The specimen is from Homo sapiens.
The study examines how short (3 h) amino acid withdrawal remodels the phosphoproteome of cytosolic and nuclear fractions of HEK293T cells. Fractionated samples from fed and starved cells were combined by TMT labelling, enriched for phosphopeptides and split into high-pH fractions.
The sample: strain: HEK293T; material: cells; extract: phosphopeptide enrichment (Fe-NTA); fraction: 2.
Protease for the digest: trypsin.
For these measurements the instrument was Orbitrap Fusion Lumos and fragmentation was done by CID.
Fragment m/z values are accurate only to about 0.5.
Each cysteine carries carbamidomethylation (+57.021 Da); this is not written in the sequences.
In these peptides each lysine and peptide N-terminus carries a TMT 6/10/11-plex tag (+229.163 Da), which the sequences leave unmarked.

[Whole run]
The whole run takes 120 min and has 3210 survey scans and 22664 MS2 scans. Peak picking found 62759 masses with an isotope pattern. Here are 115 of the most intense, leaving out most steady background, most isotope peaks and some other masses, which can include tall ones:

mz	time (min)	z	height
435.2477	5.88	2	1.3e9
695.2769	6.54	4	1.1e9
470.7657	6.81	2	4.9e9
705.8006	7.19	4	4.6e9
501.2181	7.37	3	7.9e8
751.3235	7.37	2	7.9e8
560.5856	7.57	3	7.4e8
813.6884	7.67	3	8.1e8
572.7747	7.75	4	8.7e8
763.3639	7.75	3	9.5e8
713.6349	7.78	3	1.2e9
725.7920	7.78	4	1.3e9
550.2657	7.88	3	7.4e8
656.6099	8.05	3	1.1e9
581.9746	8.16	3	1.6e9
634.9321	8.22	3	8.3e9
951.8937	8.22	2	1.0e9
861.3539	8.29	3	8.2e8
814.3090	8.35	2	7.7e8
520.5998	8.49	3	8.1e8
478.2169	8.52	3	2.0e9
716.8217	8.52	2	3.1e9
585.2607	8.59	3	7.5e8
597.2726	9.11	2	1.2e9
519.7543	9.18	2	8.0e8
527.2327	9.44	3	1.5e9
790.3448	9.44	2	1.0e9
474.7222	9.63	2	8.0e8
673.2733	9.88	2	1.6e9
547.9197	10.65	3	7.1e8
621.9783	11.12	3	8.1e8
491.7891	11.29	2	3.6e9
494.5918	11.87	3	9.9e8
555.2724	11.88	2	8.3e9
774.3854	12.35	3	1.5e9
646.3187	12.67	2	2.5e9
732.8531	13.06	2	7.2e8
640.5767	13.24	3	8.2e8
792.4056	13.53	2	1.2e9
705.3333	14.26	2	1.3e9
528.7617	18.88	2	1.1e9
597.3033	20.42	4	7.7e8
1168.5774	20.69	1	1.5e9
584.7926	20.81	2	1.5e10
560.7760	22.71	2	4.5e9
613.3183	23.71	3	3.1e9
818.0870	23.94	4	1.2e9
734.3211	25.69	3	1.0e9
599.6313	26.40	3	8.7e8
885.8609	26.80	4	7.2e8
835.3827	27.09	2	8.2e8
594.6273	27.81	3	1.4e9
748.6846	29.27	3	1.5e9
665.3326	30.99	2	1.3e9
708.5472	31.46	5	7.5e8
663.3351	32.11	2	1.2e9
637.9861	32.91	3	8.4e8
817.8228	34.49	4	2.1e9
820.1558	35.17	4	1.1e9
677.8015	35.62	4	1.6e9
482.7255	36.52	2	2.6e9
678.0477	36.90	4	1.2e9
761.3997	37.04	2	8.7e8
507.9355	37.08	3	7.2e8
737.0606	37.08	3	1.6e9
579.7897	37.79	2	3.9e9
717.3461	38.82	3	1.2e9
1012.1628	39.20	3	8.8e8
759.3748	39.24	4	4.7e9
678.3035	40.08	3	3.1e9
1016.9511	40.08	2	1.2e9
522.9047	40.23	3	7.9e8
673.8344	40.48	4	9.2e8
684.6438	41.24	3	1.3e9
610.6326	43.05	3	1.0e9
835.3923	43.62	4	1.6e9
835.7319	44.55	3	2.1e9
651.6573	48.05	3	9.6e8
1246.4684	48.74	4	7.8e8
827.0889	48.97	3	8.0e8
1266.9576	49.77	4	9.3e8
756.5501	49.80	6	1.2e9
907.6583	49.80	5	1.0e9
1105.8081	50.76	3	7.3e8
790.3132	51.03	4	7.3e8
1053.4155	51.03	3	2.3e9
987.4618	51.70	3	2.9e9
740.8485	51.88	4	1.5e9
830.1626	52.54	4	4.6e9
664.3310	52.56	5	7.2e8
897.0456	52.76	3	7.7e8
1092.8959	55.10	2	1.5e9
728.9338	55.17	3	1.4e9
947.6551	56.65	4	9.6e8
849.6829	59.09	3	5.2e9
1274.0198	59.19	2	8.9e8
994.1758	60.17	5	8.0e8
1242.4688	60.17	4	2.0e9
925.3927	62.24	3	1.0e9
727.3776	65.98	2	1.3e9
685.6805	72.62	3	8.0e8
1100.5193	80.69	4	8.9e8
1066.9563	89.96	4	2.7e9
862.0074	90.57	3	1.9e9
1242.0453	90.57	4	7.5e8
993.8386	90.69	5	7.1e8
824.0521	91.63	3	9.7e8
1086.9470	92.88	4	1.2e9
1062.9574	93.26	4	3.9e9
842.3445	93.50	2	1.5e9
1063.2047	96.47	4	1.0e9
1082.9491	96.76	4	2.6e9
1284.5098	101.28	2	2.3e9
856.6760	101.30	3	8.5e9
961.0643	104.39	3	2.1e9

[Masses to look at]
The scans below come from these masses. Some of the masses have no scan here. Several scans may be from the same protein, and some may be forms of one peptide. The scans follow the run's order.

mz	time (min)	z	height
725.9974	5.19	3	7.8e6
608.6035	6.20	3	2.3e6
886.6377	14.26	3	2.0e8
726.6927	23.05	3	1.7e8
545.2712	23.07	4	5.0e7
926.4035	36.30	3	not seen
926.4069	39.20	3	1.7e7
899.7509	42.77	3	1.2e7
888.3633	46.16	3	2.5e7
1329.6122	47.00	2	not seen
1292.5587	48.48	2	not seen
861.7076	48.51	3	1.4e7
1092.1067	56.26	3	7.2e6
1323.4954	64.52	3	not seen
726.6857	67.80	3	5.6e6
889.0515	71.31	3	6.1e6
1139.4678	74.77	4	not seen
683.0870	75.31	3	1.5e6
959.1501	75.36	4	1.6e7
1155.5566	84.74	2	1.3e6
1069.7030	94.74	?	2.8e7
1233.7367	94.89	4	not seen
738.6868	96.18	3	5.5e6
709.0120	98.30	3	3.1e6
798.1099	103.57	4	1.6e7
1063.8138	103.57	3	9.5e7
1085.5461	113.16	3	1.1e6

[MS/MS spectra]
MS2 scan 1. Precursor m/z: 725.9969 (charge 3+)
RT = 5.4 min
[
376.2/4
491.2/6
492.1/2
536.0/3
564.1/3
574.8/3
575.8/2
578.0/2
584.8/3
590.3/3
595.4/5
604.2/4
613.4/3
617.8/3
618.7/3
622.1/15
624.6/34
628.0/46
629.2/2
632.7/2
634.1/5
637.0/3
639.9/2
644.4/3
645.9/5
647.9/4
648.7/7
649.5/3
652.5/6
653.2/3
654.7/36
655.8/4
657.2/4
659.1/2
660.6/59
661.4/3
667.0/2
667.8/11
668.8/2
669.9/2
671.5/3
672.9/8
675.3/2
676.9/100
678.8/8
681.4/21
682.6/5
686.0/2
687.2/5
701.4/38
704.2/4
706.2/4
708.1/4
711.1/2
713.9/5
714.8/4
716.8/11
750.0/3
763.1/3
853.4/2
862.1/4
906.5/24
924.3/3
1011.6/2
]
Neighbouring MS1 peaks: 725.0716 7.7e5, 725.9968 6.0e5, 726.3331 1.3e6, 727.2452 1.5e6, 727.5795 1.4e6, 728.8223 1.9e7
Peaks accounted for: [(376.2, "y1 +K"), (853.4, "y6"), (1011.6, "y8 +SA"), (906.5, "y7-H2O"), (678.8, "y11-H2O++"), (578.0, "b10-H3PO4++"), (613.4, "b11-H3PO4++")]
Match: GSSSSS(+79.97)PEHSASSDSTK (confidence 0.35); alternatively GS(+79.97)SSSSPEHSASSDSTK (confidence 0.15); alternatively GSSSS(+79.97)SPEHSASSDSTK (confidence 0.15); alternatively GSSS(+79.97)SSPEHSASSDSTK (confidence 0.10); alternatively something else (confidence 0.25)
Same sequence; the site is what is uncertain.
From: Ubiquitin carboxyl-terminal hydrolase 36 (USP36, Q9P275), if the peptide is right

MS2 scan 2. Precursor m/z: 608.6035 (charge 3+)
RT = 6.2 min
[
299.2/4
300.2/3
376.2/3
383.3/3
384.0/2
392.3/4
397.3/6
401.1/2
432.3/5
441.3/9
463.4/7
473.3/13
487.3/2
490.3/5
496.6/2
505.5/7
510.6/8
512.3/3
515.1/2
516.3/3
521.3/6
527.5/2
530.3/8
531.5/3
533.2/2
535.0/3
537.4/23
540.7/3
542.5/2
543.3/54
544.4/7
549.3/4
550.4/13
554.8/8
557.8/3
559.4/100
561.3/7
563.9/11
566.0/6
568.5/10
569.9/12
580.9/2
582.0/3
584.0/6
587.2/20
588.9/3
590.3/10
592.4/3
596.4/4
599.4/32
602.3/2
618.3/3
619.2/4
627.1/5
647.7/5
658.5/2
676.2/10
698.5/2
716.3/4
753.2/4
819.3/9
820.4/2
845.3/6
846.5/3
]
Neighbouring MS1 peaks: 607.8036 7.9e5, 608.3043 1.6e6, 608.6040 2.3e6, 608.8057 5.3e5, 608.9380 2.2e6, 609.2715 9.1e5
Peaks accounted for: [(376.2, "y1 +K"), (473.3, "y2 +P"), (530.3, "y3 +G"), (587.2, "y4 +G"), (441.3, "b6-H3PO4++"), (676.2, "b10++ or b11-H3PO4++")]
Match: RGS(+79.97)SS(+79.97)DEEGGPK (confidence 0.60); alternatively RGSS(+79.97)S(+79.97)DEEGGPK (confidence 0.25); alternatively RGS(+79.97)S(+79.97)SDEEGGPK (confidence 0.10)
Same sequence; the site is what is uncertain.
From: A-kinase anchor protein 12 (AKAP12, Q02952)

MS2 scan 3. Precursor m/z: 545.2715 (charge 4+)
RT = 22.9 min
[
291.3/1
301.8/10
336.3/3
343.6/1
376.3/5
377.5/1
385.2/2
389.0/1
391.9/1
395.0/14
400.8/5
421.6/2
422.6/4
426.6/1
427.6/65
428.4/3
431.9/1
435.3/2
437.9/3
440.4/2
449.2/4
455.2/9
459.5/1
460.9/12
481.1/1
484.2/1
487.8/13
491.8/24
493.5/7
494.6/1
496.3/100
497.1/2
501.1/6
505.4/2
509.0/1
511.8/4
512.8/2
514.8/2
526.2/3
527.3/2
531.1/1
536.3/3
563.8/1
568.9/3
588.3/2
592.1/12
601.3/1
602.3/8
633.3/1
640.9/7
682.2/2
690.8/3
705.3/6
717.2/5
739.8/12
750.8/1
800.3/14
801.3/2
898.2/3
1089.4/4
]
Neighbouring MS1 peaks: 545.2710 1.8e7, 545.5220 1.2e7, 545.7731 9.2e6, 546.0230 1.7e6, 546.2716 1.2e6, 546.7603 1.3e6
Peaks accounted for: [(376.3, "y1 +K"), (505.4, "y2 +E"), (602.3, "y3 +P"), (301.8, "y3++"), (640.9, "y7++"), (427.6, "y7+++"), (487.8, "y8+++ +T(+79.97)"), (501.1, "b3 +AAE"), (717.2, "b5 +SE"), (898.2, "b6 +T(+79.97)"), (705.3, "b9++ +PGK"), (336.3, "y4-H3PO4++"), (682.2, "y8-H3PO4++"), (455.2, "y8-H3PO4+++"), (800.3, "b6-H3PO4"), (400.8, "b6-H3PO4++"), (449.2, "b7-H3PO4++"), (739.8, "b10-H3PO4++"), (395.0, "y7-H3PO4+++ or y6+++"), (592.1, "y7-H3PO4++ or y6++"), (377.5, "y1 isotope"), (801.3, "b6-H3PO4 isotope")]
Match: AAESET(+79.97)PGKS(+79.97)PEK (confidence 0.98)
From: Ribosomal L1 domain-containing protein 1 (RSL1D1, O76021)

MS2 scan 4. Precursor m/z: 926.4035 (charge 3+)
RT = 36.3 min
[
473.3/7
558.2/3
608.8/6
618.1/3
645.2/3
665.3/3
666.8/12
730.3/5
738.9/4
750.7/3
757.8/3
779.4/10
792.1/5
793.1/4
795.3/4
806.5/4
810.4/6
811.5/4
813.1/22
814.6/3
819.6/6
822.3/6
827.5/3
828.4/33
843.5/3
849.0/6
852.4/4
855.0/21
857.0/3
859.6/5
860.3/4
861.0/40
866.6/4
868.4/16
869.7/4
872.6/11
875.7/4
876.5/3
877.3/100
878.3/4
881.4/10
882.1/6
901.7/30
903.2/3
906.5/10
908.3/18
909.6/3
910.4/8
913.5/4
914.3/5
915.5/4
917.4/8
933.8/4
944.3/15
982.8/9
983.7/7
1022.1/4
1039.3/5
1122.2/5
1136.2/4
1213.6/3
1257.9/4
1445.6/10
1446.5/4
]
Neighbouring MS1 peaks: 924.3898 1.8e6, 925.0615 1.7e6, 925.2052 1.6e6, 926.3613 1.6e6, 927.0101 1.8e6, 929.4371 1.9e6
Peaks accounted for: [(473.3, "y2 +PK"), (666.8, "y9++"), (779.4, "y11++ +PQ"), (982.8, "y14++ +PET(+79.97)"), (558.2, "b4"), (645.2, "b5 +S"), (910.4, "b8 +PAP"), (1445.6, "b12"), (822.3, "b14++ +PT"), (852.4, "y5-H2O"), (730.3, "y11-H3PO4++"), (861.0, "y12-H2O++"), (933.8, "y14-H3PO4++"), (857.0, "b15-H3PO4++"), (813.1, "b7 or b14-H2O++"), (1446.5, "b12 isotope")]
Match: EGAASPAPET(+79.97)PQPTS(+79.97)PETS(+79.97)PK (confidence 0.70); alternatively EGAASPAPET(+79.97)PQPTSPET(+79.97)S(+79.97)PK (confidence 0.15); alternatively EGAASPAPET(+79.97)PQPTS(+79.97)PET(+79.97)SPK (confidence 0.10)
Same sequence; the site is what is uncertain.
From: Coiled-coil domain-containing protein 9 (CCDC9, Q9Y3X0)

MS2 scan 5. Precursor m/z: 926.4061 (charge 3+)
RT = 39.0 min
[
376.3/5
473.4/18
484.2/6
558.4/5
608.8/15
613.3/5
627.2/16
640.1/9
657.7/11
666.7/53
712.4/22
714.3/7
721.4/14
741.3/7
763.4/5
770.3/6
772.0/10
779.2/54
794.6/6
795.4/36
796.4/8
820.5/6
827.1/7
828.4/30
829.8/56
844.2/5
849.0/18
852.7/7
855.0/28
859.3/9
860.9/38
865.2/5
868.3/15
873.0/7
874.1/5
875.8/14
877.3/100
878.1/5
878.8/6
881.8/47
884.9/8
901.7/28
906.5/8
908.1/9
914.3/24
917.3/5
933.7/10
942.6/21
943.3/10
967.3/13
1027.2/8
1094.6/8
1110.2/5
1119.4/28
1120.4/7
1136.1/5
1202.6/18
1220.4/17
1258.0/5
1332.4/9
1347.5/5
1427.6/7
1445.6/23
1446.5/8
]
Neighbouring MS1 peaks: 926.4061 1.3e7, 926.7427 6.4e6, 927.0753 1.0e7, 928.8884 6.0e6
Peaks accounted for: [(376.3, "y1 +K"), (473.4, "y2 +P"), (640.1, "y3 +S(+79.97)"), (741.3, "y4 +T"), (967.3, "y6 +PE"), (484.2, "y6++"), (1332.4, "y9 +PTS(+79.97)"), (666.7, "y9++"), (779.2, "y11++ +PQ"), (829.8, "y12++ +T"), (942.6, "y14++ +PE"), (1027.2, "y16++ +PA"), (1110.2, "y17++ +S(+79.97)"), (1119.4, "b9"), (1220.4, "b10 +T"), (1445.6, "b12 +PQ"), (772.0, "b13++ +P"), (770.3, "y11-H2O++"), (627.2, "b5-H3PO4"), (795.4, "b7-H3PO4"), (1347.5, "b12-H3PO4"), (1427.6, "b12-H2O"), (714.3, "b12-H2O++"), (796.4, "b7-H3PO4 isotope"), (1120.4, "b9 isotope"), (1446.5, "b12 isotope")]
Match: EGAAS(+79.97)PAPETPQPTS(+79.97)PETS(+79.97)PK (confidence 0.85); alternatively EGAAS(+79.97)PAPETPQPT(+79.97)SPETS(+79.97)PK (confidence 0.05)
Same sequence; the site is what is uncertain.
From: Coiled-coil domain-containing protein 9 (CCDC9, Q9Y3X0)

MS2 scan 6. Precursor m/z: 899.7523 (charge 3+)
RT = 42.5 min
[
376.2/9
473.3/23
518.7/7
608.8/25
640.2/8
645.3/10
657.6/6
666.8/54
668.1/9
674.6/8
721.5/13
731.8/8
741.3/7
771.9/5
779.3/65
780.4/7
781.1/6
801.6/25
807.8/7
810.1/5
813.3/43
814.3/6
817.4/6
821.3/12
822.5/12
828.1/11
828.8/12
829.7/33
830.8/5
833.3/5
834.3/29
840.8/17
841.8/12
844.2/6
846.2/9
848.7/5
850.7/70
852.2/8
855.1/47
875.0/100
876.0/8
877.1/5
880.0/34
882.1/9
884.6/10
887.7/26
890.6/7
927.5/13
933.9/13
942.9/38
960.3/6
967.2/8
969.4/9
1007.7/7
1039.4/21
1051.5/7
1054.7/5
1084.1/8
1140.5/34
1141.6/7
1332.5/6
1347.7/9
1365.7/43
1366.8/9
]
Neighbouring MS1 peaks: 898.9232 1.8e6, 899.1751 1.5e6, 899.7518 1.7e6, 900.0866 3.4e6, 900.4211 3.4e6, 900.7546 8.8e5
Against scan 5, the neutral mass is about 79.96 Da lighter. The peaks in common include that scan's y3, y4, y6, y9, y9++, y11++, y12++ and y14++. Moved by the same mass, divided by the ion's charge: that scan's b9 to 1039.4, b10 to 1140.5, b12 to 1365.7, b13++ to 731.8.
Peaks accounted for: [(376.2, "y1 +K"), (473.3, "y2 +P"), (640.2, "y3 +S(+79.97)"), (741.3, "y4 +T"), (967.2, "y6 +PE"), (1332.5, "y9 +PTS(+79.97)"), (666.8, "y9++"), (779.3, "y11++ +PQ"), (829.7, "y12++ +T"), (942.9, "y14++ +PE"), (645.3, "b5"), (813.3, "b7 +PA"), (1039.4, "b9 +PE"), (1140.5, "b10 +T"), (1365.7, "b12 +PQ"), (731.8, "b13++ +P"), (852.2, "y5-H2O"), (518.7, "y7-H3PO4++"), (933.9, "y14-H2O++"), (814.3, "b7 isotope"), (1366.8, "b12 isotope")]
Match: EGAASPAPETPQPTS(+79.97)PETS(+79.97)PK (confidence 0.85); alternatively EGAASPAPETPQPT(+79.97)SPETS(+79.97)PK (confidence 0.05)
Same sequence; the site is what is uncertain.
From: Coiled-coil domain-containing protein 9 (CCDC9, Q9Y3X0)

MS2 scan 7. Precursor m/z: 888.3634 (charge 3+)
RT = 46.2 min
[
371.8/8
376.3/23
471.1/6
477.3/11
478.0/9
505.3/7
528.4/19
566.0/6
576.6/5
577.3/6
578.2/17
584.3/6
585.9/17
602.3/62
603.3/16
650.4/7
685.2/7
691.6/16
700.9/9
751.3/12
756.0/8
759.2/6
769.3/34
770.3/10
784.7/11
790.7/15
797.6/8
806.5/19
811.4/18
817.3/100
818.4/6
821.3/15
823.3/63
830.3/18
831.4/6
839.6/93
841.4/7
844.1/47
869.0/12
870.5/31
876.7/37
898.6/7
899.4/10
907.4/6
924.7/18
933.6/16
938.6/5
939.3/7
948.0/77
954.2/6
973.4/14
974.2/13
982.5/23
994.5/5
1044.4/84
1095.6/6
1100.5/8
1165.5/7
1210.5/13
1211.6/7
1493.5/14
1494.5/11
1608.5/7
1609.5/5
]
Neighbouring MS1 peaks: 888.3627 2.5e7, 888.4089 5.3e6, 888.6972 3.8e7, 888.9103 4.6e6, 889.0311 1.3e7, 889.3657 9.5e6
Peaks accounted for: [(376.3, "y1 +K"), (505.3, "y2 +E"), (602.3, "y3 +P"), (769.3, "y4 +S(+79.97)"), (478.0, "y6++ +NA"), (528.4, "y7++ +T"), (585.9, "y8++ +D"), (650.4, "y9++ +E"), (700.9, "y10++ +T"), (685.2, "b4"), (1493.5, "b10"), (1608.5, "b11 +D"), (948.0, "b14++ +TNA"), (584.3, "y3-H2O"), (751.3, "y4-H2O"), (823.3, "y5-NH3"), (371.8, "y5-H3PO4++"), (1165.5, "b8-H3PO4"), (756.0, "b11-H3PO4++"), (806.5, "b12-H3PO4++"), (899.4, "b14-H3PO4++"), (982.5, "b15-H3PO4++"), (1095.6, "b17-H3PO4++"), (603.3, "y3 isotope"), (770.3, "y4 isotope"), (1494.5, "b10 isotope"), (1609.5, "b11 isotope")]
Match: VLQDS(+79.97)DS(+79.97)ETEDTNAS(+79.97)PEK (confidence 0.80); alternatively VLQDS(+79.97)DSET(+79.97)EDTNAS(+79.97)PEK (confidence 0.05); alternatively something else (confidence 0.15)
Same sequence; the site is what is uncertain.
From: Claspin (CLSPN, Q9HAW4)

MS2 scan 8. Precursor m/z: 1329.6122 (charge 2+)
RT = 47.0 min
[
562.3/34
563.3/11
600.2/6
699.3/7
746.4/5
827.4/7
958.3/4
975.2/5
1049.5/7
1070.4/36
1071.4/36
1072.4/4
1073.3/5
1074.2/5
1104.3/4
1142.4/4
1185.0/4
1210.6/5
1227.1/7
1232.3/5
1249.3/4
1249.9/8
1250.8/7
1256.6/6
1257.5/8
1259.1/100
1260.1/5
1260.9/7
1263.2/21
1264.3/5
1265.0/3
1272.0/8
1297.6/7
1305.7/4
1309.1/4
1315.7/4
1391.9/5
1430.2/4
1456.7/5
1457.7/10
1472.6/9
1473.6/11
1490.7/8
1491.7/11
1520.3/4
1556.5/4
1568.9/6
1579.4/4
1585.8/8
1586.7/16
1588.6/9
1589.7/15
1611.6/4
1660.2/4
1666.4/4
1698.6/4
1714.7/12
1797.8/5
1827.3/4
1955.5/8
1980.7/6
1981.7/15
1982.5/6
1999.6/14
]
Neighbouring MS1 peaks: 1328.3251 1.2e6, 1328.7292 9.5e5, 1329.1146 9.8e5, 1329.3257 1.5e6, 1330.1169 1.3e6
Peaks accounted for: [(562.3, "y3 +GEK"), (1073.3, "y8"), (1588.6, "y13"), (600.2, "b4"), (699.3, "b5 +V"), (1070.4, "b8 +QQD"), (1256.6, "b10 +GE"), (1456.7, "b12 +AE"), (1585.8, "b13 +E"), (1981.7, "b17"), (746.4, "y5-H3PO4"), (1104.3, "y9-H3PO4"), (1490.7, "y13-H3PO4"), (1797.8, "b16-NH3"), (563.3, "y3 isotope"), (1982.5, "b17 isotope")]
Match: GLAEVQQDGEAEEGATS(+79.97)DGEK (confidence 0.75); alternatively GLAEVQQDGEAEEGAT(+79.97)SDGEK (confidence 0.25)
Same sequence; the site is what is uncertain.
From: A-kinase anchor protein 12 (AKAP12, Q02952)

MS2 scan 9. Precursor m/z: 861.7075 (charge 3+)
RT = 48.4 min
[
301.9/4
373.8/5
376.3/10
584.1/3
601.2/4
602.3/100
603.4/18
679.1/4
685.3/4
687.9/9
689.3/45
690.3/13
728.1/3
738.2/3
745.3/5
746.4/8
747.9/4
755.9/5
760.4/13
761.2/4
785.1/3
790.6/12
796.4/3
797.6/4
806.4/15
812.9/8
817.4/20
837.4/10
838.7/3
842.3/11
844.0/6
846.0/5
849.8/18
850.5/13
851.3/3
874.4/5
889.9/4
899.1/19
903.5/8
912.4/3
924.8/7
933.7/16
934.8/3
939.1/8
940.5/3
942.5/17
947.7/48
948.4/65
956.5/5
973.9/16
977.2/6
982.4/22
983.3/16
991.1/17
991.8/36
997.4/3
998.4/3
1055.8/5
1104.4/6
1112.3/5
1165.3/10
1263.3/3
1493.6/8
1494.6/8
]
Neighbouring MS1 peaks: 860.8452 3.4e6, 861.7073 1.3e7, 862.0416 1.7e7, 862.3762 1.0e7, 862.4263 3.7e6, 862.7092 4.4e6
Peaks accounted for: [(376.3, "y1 +K"), (602.3, "y3 +PE"), (301.9, "y3++"), (689.3, "y4 +S"), (760.4, "y5 +A"), (874.4, "y6 +N"), (685.3, "b4"), (1263.3, "b8"), (1493.6, "b10 +TE"), (912.4, "b13++ +DTN"), (947.7, "b14++ +A"), (991.8, "b15++ +S"), (1104.4, "b17++ +PE"), (601.2, "y9-H2O++"), (817.4, "y13-H3PO4++"), (1165.3, "b8-H3PO4"), (755.9, "b11-H3PO4++"), (806.4, "b12-H3PO4++"), (903.5, "b13-H2O++"), (899.1, "b14-H3PO4++"), (942.5, "b15-H3PO4++"), (982.4, "b15-H2O++"), (991.1, "b16-H3PO4++"), (603.4, "y3 isotope"), (690.3, "y4 isotope"), (761.2, "y5 isotope"), (1494.6, "b10 isotope")]
Match: VLQDS(+79.97)DS(+79.97)ETEDTNASPEK (confidence 0.45); alternatively VLQDS(+79.97)DSET(+79.97)EDTNASPEK (confidence 0.25); alternatively VLQDSDS(+79.97)ET(+79.97)EDTNASPEK (confidence 0.15); alternatively VLQDS(+79.97)DSETEDT(+79.97)NASPEK (confidence 0.05)
Same sequence; the site is what is uncertain.
From: Claspin (CLSPN, Q9HAW4)

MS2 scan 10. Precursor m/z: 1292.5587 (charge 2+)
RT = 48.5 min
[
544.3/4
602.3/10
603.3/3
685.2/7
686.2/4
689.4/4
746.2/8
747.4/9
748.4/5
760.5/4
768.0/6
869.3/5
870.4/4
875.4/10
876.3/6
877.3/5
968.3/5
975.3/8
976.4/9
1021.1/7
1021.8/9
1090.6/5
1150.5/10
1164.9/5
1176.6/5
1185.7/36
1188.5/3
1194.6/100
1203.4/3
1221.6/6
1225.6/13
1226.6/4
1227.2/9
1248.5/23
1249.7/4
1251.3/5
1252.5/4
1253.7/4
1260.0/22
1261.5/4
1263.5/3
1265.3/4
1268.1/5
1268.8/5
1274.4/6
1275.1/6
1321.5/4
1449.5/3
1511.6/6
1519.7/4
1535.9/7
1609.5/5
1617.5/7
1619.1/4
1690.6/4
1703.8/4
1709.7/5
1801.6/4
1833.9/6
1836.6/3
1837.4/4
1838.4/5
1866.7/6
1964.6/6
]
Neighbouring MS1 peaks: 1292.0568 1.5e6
Peaks accounted for: [(602.3, "y3 +PEK"), (689.4, "y4 +S"), (975.3, "y7 +TNA"), (1090.6, "y8 +D"), (1449.5, "y11 +ETE"), (685.2, "b4"), (1263.5, "b8"), (1709.7, "b12"), (869.3, "b6-H3PO4"), (1964.6, "b15-NH3"), (1866.7, "a14"), (603.3, "y3 isotope"), (686.2, "b4 isotope"), (870.4, "b6-H3PO4 isotope")]
Match: VLQDS(+79.97)DS(+79.97)ETEDTNASPEK at M+1 (confidence 0.65); alternatively VLQDSDS(+79.97)ET(+79.97)EDTNASPEK at M+1 (confidence 0.10); alternatively VLQDS(+79.97)DSET(+79.97)EDTNASPEK at M+1 (confidence 0.05); alternatively VLQDS(+79.97)DS(+79.97)ETEDTN(+0.98)ASPEK (confidence 0.05)
From: Claspin (CLSPN, Q9HAW4)

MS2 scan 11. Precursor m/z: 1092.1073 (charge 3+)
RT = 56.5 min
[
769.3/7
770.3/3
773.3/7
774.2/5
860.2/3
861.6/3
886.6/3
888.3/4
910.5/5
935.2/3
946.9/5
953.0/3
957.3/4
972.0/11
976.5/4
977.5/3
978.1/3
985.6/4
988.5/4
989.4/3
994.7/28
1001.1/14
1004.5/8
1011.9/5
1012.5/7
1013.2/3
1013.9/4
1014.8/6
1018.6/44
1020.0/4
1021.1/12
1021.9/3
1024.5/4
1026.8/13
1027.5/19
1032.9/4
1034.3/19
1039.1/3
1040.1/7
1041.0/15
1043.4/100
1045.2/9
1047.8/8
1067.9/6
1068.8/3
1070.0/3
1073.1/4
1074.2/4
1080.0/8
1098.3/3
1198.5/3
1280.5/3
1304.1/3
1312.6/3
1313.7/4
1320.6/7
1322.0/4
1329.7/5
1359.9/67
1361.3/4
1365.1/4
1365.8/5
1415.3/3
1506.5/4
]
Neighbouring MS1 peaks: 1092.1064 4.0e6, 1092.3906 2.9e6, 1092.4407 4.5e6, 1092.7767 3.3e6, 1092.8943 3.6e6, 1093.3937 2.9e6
Peaks accounted for: [(1080.0, "y9"), (773.3, "b5"), (860.2, "b6 +S"), (1041.0, "b15++"), (1280.5, "b19-H3PO4++"), (1359.9, "b21-H3PO4++ or y23-H3PO4++")]
Match: DLSEVSETTESTDVKDS(+79.97)S(+79.97)EASDS(+79.97)AS (confidence 0.15); alternatively DLSEVSETTESTDVKDS(+79.97)S(+79.97)EAS(+79.97)DSAS (confidence 0.10); alternatively DLSEVSETTES(+79.97)TDVKDS(+79.97)SEAS(+79.97)DSAS (confidence 0.05); alternatively DLSEVSETTES(+79.97)TDVKDSS(+79.97)EAS(+79.97)DSAS (confidence 0.05); alternatively something else (confidence 0.65)
Same sequence; the site is what is uncertain.
From: N-alpha-acetyltransferase 10 (NAA10, P41227), if the peptide is right

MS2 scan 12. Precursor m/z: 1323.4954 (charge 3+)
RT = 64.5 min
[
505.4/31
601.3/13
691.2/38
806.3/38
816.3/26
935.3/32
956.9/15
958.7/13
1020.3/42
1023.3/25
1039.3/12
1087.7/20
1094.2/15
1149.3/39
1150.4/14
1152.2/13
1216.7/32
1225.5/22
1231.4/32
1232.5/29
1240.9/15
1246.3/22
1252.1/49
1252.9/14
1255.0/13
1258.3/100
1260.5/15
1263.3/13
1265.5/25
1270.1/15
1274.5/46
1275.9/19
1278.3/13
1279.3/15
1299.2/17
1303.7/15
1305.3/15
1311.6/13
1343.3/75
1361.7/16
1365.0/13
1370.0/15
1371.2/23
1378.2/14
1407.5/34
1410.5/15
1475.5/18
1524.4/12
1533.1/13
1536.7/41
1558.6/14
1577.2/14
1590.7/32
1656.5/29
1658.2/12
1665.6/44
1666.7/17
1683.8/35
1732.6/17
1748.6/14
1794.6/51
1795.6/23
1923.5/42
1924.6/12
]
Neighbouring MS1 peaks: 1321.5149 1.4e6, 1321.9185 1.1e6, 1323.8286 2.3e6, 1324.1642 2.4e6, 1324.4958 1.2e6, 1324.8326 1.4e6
Peaks accounted for: [(505.4, "y2 +EK"), (691.2, "y4 +GE"), (806.3, "y5 +D"), (935.3, "y6 +E"), (1231.4, "y8 +S(+79.97)E"), (1475.5, "y10 +DE"), (1656.5, "y11 +T(+79.97)"), (958.7, "y13++ +EM"), (1023.3, "y14++ +E"), (1087.7, "y15++ +E"), (1152.2, "y16++ +E"), (1216.7, "y17++ +E"), (1410.5, "y20++ +EEE"), (1577.2, "y23++ +GFE"), (816.3, "b5"), (1020.3, "b7 +GF"), (1149.3, "b8 +E"), (1278.3, "b9 +E"), (1407.5, "b10 +E"), (1536.7, "b11 +E"), (1665.6, "b12 +E"), (1794.6, "b13 +E"), (1305.3, "b19++"), (1370.0, "b20++ +E"), (1732.6, "b26++"), (1361.7, "y20-H3PO4++"), (1260.5, "b9-H2O"), (1533.1, "b23-H3PO4++"), (1590.7, "b24-H3PO4++"), (1683.8, "b26-H3PO4++"), (1748.6, "b27-H3PO4++"), (1150.4, "b8 isotope"), (1232.5, "y8 isotope"), (1666.7, "b12 isotope"), (1795.6, "b13 isotope")]
Match: LDNEDGFEEEEEEEEEMT(+79.97)DES(+79.97)EEDGEEK (confidence 0.99)
From: Claspin (CLSPN, Q9HAW4)

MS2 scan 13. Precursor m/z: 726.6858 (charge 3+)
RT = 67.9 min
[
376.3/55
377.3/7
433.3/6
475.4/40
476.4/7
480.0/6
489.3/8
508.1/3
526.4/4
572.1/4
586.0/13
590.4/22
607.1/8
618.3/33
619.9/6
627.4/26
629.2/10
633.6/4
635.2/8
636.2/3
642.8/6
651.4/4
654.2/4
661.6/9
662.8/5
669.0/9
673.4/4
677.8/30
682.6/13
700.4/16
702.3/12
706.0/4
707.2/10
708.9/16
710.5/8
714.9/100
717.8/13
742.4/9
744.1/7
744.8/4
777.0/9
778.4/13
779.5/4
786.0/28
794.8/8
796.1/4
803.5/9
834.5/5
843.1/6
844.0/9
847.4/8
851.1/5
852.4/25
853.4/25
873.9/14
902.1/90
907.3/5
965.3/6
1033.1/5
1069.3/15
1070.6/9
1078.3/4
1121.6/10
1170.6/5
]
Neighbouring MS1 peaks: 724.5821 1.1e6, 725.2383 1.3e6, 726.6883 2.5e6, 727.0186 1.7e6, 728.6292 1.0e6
Peaks accounted for: [(376.3, "y1 +K"), (475.4, "y2 +V"), (590.4, "y3 +D"), (778.4, "y5 +ST"), (907.3, "y6 +E"), (619.9, "y9++ +ETT"), (1069.3, "b7"), (1170.6, "b8 +T"), (586.0, "b8++"), (794.8, "b12++"), (902.1, "b14++ +DV"), (673.4, "y4-H2O"), (627.4, "b9-H2O++"), (786.0, "b12-H2O++"), (803.5, "b13-H3PO4++"), (377.3, "y1 isotope"), (476.4, "y2 isotope"), (779.5, "y5 isotope")]
Match: DLS(+79.97)EVSETTESTDVK (confidence 0.85); alternatively DLSEVS(+79.97)ETTESTDVK (confidence 0.10)
Same sequence; the site is what is uncertain.
From: N-alpha-acetyltransferase 10 (NAA10, P41227)

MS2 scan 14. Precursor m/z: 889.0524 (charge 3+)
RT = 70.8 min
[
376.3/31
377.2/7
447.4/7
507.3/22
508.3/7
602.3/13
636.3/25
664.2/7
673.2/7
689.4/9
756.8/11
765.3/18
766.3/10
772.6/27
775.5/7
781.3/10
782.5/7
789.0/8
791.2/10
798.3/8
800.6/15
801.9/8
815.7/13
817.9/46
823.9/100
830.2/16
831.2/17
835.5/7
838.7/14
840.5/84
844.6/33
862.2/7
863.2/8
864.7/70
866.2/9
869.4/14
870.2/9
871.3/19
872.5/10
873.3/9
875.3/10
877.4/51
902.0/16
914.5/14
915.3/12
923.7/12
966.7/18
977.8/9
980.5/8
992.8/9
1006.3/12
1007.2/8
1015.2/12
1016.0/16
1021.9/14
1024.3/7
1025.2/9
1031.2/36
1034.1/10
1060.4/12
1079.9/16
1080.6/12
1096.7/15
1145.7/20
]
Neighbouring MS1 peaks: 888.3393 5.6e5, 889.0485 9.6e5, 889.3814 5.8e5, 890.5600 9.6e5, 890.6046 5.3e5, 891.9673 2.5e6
Peaks accounted for: [(376.3, "y1 +K"), (507.3, "y2 +M"), (636.3, "y3 +E"), (765.3, "y4 +E"), (447.4, "y5++ +Q"), (830.2, "y11++"), (602.3, "b4"), (689.4, "b5 +S"), (877.4, "b7 +ST"), (673.2, "b11++"), (756.8, "b12++ +S(+79.97)"), (781.3, "y11-H3PO4++"), (664.2, "b11-H2O++"), (772.6, "b13-H3PO4++"), (902.0, "b15-H3PO4++"), (1031.2, "b17-H3PO4++"), (1079.9, "b17++ or y16-H2O++"), (377.2, "y1 isotope"), (508.3, "y2 isotope"), (766.3, "y4 isotope")]
Match: SATLSSTEST(+79.97)AS(+79.97)EMQEEMK (confidence 0.40); alternatively SATLSSTES(+79.97)TAS(+79.97)EMQEEMK (confidence 0.30); alternatively SATLSSTES(+79.97)T(+79.97)ASEMQEEMK (confidence 0.20)
Same sequence; the site is what is uncertain.
From: A-kinase anchor protein 12 (AKAP12, Q02952)

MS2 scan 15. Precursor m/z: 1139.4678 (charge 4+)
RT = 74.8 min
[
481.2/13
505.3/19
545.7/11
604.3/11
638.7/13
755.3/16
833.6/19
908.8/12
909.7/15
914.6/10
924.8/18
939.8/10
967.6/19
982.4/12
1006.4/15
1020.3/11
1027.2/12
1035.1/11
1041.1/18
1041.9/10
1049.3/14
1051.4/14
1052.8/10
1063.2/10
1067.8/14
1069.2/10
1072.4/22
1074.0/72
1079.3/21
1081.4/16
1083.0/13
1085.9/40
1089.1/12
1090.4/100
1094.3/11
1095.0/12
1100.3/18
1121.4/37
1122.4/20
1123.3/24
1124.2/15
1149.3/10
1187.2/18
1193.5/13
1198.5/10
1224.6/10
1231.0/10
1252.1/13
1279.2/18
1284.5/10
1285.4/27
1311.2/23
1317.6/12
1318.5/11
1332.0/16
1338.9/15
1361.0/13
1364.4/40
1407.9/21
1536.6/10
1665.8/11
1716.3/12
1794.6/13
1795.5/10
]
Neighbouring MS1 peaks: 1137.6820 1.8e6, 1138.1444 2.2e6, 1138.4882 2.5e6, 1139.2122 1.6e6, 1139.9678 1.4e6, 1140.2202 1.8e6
Peaks accounted for: [(505.3, "y2 +EK"), (604.3, "y3 +V"), (1090.4, "y5 +EK"), (1121.4, "y14++"), (1187.2, "y15++ +M"), (1285.4, "y27+++"), (1020.3, "b7"), (1149.3, "b8 +E"), (1536.6, "b11 +EEE"), (1665.8, "b12 +E"), (1794.6, "b13 +E"), (1027.2, "b15++ +EE"), (1198.5, "b18-H3PO4++"), (1795.5, "b13 isotope")]
Match: LDNEDGFEEEEEEEEEMT(+79.97)DES(+79.97)EEDGEEKVEK at M+1 (confidence 0.99)
From: Claspin (CLSPN, Q9HAW4)

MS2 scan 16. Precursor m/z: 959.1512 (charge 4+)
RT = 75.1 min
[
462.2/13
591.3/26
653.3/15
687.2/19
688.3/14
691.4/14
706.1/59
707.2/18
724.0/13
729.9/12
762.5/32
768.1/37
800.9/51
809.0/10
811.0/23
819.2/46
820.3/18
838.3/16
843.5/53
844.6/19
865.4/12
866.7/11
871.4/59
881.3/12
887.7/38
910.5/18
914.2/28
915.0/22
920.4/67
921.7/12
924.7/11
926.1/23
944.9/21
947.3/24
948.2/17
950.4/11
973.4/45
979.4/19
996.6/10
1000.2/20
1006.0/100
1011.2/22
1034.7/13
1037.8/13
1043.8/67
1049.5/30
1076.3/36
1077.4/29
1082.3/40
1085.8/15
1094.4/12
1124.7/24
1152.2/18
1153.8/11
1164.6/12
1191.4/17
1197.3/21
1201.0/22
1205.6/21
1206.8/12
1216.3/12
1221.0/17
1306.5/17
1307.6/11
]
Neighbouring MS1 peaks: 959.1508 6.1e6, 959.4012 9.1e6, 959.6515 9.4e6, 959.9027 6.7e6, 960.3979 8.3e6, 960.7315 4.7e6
Peaks accounted for: [(462.2, "y4"), (591.3, "y5 +E"), (706.1, "y6 +D"), (819.2, "y7 +L"), (947.3, "y8 +Q"), (1076.3, "y9 +E"), (1205.6, "y10 +E"), (1306.5, "y11 +T"), (687.2, "b4"), (973.4, "b7 +ASQ"), (809.0, "b12++"), (762.5, "b17+++"), (800.9, "b18+++ +D"), (843.5, "b19+++ +Q"), (1006.0, "b23+++"), (768.1, "b18-H3PO4+++"), (707.2, "y6 isotope"), (820.3, "y7 isotope"), (948.2, "y8 isotope"), (1077.4, "y9 isotope"), (1307.6, "y11 isotope")]
Match: NIDDASQMDLFHRDS(+79.97)DDDQTEEQLDESEAR (confidence 0.60); alternatively NIDDAS(+79.97)QMDLFHRDSDDDQTEEQLDESEAR (confidence 0.25); alternatively NIDDASQMDLFHRDSDDDQT(+79.97)EEQLDESEAR (confidence 0.15)
Same sequence; the site is what is uncertain.
From: Claspin (CLSPN, Q9HAW4)

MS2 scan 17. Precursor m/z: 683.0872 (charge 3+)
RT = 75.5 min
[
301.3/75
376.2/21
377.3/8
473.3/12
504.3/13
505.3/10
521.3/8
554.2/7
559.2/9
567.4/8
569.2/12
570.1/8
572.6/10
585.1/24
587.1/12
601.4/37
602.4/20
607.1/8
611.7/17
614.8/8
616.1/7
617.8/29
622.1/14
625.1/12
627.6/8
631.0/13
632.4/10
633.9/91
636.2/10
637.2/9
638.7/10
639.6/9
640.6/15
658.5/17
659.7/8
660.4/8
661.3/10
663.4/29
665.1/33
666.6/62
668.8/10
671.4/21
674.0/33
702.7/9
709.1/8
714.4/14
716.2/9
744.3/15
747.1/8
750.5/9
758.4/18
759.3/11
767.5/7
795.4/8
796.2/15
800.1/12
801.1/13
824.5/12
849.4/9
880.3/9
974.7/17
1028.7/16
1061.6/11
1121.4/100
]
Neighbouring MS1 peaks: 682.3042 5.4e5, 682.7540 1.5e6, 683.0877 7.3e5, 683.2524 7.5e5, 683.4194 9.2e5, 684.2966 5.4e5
Peaks accounted for: none made
Match: unassigned

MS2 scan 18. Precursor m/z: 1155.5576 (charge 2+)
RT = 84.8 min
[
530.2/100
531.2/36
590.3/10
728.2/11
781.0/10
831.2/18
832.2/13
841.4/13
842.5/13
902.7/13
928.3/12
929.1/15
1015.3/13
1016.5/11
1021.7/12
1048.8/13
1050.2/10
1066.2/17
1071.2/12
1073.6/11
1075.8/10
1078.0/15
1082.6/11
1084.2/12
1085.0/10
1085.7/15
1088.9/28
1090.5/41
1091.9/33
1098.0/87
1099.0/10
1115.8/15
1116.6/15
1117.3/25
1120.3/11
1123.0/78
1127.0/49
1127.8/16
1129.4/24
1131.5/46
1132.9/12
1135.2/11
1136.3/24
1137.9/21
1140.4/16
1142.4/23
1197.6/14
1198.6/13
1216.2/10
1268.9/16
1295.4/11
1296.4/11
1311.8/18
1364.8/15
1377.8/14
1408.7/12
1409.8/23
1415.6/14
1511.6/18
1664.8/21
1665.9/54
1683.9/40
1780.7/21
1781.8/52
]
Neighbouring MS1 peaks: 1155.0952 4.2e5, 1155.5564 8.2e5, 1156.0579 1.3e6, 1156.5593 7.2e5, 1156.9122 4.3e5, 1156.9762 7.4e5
Peaks accounted for: [(530.2, "y4"), (831.2, "y7 +GED"), (1015.3, "y9 +LA"), (728.2, "b5"), (841.4, "b6 +L"), (928.3, "b7 +S"), (1295.4, "b10 +S(+79.97)SI"), (1408.7, "b11 +L"), (1665.9, "b14 +AGE"), (1780.7, "b15 +D"), (1197.6, "b10-H3PO4"), (531.2, "y4 isotope"), (1198.6, "b10-H3PO4 isotope"), (1296.4, "b10 isotope")]
Match: AAVQELSS(+79.97)SILAGEDPEER (confidence 0.65); alternatively AAVQELS(+79.97)SSILAGEDPEER (confidence 0.25); alternatively AAVQELSSS(+79.97)ILAGEDPEER (confidence 0.10)
Same sequence; the site is what is uncertain.
From: Presenilin-1 (PSEN1, P49768)

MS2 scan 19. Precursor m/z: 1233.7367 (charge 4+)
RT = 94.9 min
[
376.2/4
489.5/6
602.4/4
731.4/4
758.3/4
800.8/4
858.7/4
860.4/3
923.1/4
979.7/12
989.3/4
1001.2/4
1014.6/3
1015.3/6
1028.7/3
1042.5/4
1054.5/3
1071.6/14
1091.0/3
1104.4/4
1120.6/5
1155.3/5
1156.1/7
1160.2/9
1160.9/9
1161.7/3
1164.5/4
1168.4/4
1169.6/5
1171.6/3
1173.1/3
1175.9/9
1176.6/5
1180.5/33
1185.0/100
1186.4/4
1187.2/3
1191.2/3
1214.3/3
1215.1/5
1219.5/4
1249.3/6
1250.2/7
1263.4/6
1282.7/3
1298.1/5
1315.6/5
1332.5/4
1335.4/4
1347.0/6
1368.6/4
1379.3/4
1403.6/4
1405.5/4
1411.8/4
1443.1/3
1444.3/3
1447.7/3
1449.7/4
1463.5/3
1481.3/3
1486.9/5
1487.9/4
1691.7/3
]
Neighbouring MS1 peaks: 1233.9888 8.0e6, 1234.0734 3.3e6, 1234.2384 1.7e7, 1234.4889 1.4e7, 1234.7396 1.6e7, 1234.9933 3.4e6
Peaks accounted for: [(376.2, "y1 +K"), (489.5, "y2 +L"), (602.4, "y3 +L"), (731.4, "y4 +E"), (860.4, "y5 +E"), (1104.4, "y7 +DE"), (1219.5, "y8 +D"), (1463.5, "y10 +ED"), (1071.6, "y16++"), (1298.1, "y20++"), (758.3, "b5"), (1263.4, "b9"), (1332.5, "b10-H3PO4"), (1691.7, "b13-H3PO4"), (1160.2, "b17-H2O++"), (1403.6, "b22-H3PO4++"), (979.7, "b15-H3PO4++ or y14++")]
Match: LVSNDNEFDS(+79.97)DEDEHS(+79.97)DS(+79.97)GNDLALEDHEDDDEEELLK (confidence 0.90)
From: Claspin (CLSPN, Q9HAW4)

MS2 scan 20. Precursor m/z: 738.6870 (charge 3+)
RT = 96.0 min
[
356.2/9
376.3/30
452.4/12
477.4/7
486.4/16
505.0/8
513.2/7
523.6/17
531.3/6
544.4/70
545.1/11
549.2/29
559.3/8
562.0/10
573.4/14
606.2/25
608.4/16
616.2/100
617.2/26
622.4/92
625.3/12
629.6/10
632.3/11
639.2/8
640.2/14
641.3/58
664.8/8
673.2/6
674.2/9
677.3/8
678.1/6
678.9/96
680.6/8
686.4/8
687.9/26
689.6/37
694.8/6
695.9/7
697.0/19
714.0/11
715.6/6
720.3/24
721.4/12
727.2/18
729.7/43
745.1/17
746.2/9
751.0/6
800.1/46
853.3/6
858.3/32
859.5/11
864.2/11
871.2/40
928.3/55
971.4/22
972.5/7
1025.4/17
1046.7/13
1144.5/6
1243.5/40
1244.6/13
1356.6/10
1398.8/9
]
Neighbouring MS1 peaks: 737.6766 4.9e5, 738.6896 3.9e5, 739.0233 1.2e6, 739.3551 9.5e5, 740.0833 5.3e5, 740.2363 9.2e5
Peaks accounted for: [(616.2, "y5"), (745.1, "y6 +E"), (858.3, "y7 +L"), (971.4, "y8 +I"), (486.4, "y8++"), (1144.5, "b8"), (1243.5, "b9 +V"), (622.4, "b9++"), (1356.6, "b10 +I"), (678.9, "b10++"), (800.1, "b12++ +LE"), (727.2, "y6-H2O"), (523.6, "b8-H3PO4++"), (573.4, "b9-H3PO4++"), (686.4, "b11-H3PO4++"), (751.0, "b12-H3PO4++"), (617.2, "y5 isotope"), (746.2, "y6 isotope"), (972.5, "y8 isotope"), (1244.6, "b9 isotope")]
Match: LGADEDS(+79.97)FVILEPETNR (confidence 0.90)
From: Claspin (CLSPN, Q9HAW4)

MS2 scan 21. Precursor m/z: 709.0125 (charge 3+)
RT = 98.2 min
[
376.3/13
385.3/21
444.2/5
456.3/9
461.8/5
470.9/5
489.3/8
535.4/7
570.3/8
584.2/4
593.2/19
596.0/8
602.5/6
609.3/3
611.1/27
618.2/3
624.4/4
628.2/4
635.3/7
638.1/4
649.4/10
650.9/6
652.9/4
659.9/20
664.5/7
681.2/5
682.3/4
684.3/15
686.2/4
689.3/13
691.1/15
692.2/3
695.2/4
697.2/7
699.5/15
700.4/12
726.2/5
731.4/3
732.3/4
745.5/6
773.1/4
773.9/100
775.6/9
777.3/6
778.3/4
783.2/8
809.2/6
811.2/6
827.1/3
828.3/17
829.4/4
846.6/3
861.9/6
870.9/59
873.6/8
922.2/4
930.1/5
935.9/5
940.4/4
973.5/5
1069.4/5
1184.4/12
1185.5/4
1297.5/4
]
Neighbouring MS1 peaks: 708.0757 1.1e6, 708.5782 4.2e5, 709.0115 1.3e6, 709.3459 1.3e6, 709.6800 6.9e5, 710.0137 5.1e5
Peaks accounted for: [(385.3, "y3 +PLR"), (456.3, "y4 +A"), (570.3, "y5 +N"), (699.5, "y6 +E"), (828.3, "y7 +E"), (726.2, "b4"), (940.4, "b6 +TL"), (1069.4, "b7 +E"), (1184.4, "b8 +D"), (1297.5, "b9 +I"), (649.4, "b9++"), (870.9, "b13++"), (593.2, "y10++ or b8++"), (829.4, "y7 isotope")]
Match: SS(+79.97)LETLEDIEENAPLR (confidence 0.80); alternatively S(+79.97)SLETLEDIEENAPLR (confidence 0.15)
Same sequence; the site is what is uncertain.
From: CDK5 and ABL1 enzyme substrate 1 (CABLES1, Q8TDN4)

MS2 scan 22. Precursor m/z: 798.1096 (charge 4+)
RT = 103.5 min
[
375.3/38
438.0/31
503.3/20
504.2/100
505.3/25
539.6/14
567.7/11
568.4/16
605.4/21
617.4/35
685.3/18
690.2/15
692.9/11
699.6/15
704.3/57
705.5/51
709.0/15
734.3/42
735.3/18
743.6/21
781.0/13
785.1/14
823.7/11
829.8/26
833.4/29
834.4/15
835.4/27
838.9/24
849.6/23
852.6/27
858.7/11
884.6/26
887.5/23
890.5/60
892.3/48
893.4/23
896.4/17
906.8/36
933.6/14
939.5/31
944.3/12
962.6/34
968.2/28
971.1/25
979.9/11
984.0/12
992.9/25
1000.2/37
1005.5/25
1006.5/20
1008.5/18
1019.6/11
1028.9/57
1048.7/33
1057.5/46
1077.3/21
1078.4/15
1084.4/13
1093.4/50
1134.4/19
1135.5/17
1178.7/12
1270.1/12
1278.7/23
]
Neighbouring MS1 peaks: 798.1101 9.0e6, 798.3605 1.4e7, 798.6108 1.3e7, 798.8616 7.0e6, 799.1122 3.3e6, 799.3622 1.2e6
Peaks accounted for: [(375.3, "y3 +SIR"), (504.2, "y4 +E"), (617.4, "y5 +L"), (704.3, "y6 +S"), (833.4, "y7 +E"), (1077.3, "y9 +DE"), (709.0, "y12++ +PLE"), (849.6, "y14++ +NS(+79.97)"), (906.8, "y15++ +N"), (971.1, "y16++ +E"), (1028.9, "y17++ +D"), (1093.4, "y18++ +E"), (605.4, "b3 +DLF"), (734.3, "b4 +E"), (835.4, "b5 +T"), (892.3, "b6 +G"), (1005.5, "b7 +L"), (1134.4, "b8 +E"), (887.5, "b13++"), (992.9, "b15++ +PL"), (505.3, "y4 isotope"), (735.3, "b4 isotope"), (834.4, "y7 isotope"), (893.4, "b6 isotope"), (1006.5, "b7 isotope"), (1078.4, "y9 isotope")]
Match: DLFETGLEDENNS(+79.97)PLEDEESLESIR (confidence 0.99)
From: Claspin (CLSPN, Q9HAW4)

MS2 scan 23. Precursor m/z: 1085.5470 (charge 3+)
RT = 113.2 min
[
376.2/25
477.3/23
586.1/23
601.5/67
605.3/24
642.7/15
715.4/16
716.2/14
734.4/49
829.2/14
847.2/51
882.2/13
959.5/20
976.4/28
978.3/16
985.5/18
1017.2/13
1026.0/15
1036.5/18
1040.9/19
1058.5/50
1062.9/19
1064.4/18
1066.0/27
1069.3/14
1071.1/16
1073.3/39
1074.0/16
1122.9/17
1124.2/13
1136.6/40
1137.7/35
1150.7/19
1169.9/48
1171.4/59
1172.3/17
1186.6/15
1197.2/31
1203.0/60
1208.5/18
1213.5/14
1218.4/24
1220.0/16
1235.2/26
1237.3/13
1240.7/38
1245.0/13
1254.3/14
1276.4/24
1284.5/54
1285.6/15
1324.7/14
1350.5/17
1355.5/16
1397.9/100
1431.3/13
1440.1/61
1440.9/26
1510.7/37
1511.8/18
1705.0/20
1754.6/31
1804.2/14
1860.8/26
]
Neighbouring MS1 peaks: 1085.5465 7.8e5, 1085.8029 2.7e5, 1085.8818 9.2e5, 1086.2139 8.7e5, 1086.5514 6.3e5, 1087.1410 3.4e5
Peaks accounted for: [(376.2, "y1 +K"), (477.3, "y2 +T"), (605.3, "y3 +Q"), (734.4, "y4 +E"), (847.2, "y5 +L"), (976.4, "y6 +E"), (1218.4, "y8 +EL"), (1213.5, "y18++"), (586.1, "b3 +LNE"), (715.4, "b4 +E"), (1058.5, "b7 +DEV"), (1171.4, "b8 +I"), (1284.5, "b9 +L"), (642.7, "b9++"), (1397.9, "b10 +L"), (1510.7, "b11 +L"), (1440.1, "b22++"), (1276.4, "b20-H3PO4++"), (1431.3, "b22-H2O++"), (1172.3, "b8 isotope"), (1285.6, "b9 isotope"), (1511.8, "b11 isotope")]
Match: LNEEDEVILLLDS(+79.97)DEELELEQTK (confidence 0.99)
From: Structure-specific endonuclease subunit SLX4 (SLX4, Q8IY92)

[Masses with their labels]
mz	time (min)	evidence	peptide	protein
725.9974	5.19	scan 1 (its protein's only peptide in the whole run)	GSSSSS(+79.97)PEHSASSDSTK (only a guess)	USP36, if the peptide is right (rests on one peptide)
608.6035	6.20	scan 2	RGS(+79.97)SS(+79.97)DEEGGPK (site uncertain)	AKAP12
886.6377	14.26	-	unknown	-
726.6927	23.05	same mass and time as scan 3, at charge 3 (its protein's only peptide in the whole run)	AAESET(+79.97)PGKS(+79.97)PEK	RSL1D1 (rests on one peptide)
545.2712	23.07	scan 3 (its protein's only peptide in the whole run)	AAESET(+79.97)PGKS(+79.97)PEK	RSL1D1 (rests on one peptide)
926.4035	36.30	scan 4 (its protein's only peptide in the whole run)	EGAASPAPET(+79.97)PQPTS(+79.97)PETS(+79.97)PK (site uncertain)	CCDC9 (rests on one peptide)
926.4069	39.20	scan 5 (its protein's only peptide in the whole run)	EGAAS(+79.97)PAPETPQPTS(+79.97)PETS(+79.97)PK (site uncertain)	CCDC9 (rests on one peptide)
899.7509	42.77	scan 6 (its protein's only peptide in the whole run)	EGAASPAPETPQPTS(+79.97)PETS(+79.97)PK (site uncertain)	CCDC9 (rests on one peptide)
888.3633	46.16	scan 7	VLQDS(+79.97)DS(+79.97)ETEDTNAS(+79.97)PEK (site uncertain)	CLSPN
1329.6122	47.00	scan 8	GLAEVQQDGEAEEGATS(+79.97)DGEK (site uncertain)	AKAP12
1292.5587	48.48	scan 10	VLQDS(+79.97)DS(+79.97)ETEDTNASPEK at M+1 (modification uncertain)	CLSPN
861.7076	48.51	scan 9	VLQDS(+79.97)DS(+79.97)ETEDTNASPEK (site uncertain)	CLSPN
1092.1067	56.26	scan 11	DLSEVSETTESTDVKDS(+79.97)S(+79.97)EASDS(+79.97)AS (only a guess)	NAA10, if the peptide is right
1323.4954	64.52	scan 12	LDNEDGFEEEEEEEEEMT(+79.97)DES(+79.97)EEDGEEK	CLSPN
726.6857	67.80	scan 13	DLS(+79.97)EVSETTESTDVK (site uncertain)	NAA10
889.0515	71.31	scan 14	SATLSSTEST(+79.97)AS(+79.97)EMQEEMK (site uncertain)	AKAP12
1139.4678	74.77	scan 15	LDNEDGFEEEEEEEEEMT(+79.97)DES(+79.97)EEDGEEKVEK at M+1	CLSPN
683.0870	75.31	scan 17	unknown	-
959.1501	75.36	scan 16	NIDDASQMDLFHRDS(+79.97)DDDQTEEQLDESEAR (site uncertain)	CLSPN
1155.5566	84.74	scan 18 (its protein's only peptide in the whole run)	AAVQELSS(+79.97)SILAGEDPEER (site uncertain)	PSEN1 (rests on one peptide)
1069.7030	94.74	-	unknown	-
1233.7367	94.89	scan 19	LVSNDNEFDS(+79.97)DEDEHS(+79.97)DS(+79.97)GNDLALEDHEDDDEEELLK	CLSPN
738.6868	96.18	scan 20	LGADEDS(+79.97)FVILEPETNR	CLSPN
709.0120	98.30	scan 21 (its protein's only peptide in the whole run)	SS(+79.97)LETLEDIEENAPLR (site uncertain)	CABLES1 (rests on one peptide)
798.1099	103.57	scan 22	DLFETGLEDENNS(+79.97)PLEDEESLESIR	CLSPN
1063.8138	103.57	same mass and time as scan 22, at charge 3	DLFETGLEDENNS(+79.97)PLEDEESLESIR	CLSPN
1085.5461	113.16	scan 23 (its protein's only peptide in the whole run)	LNEEDEVILLLDS(+79.97)DEELELEQTK	SLX4 (rests on one peptide)

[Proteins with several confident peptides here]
- Scans 2, 8 and 14: 3 peptides of A-kinase anchor protein 12 (AKAP12, Q02952). These scans cover residues 582-602, 640-658 and 694-705 of its 1782 residues.
- Scans 7, 9, 10, 12, 15, 16, 19, 20 and 22: 7 peptides of Claspin (CLSPN, Q9HAW4). These scans cover residues 61-78, 213-237, 510-526, 622-652, 1003-1039 and 1142-1171 of its 1339 residues.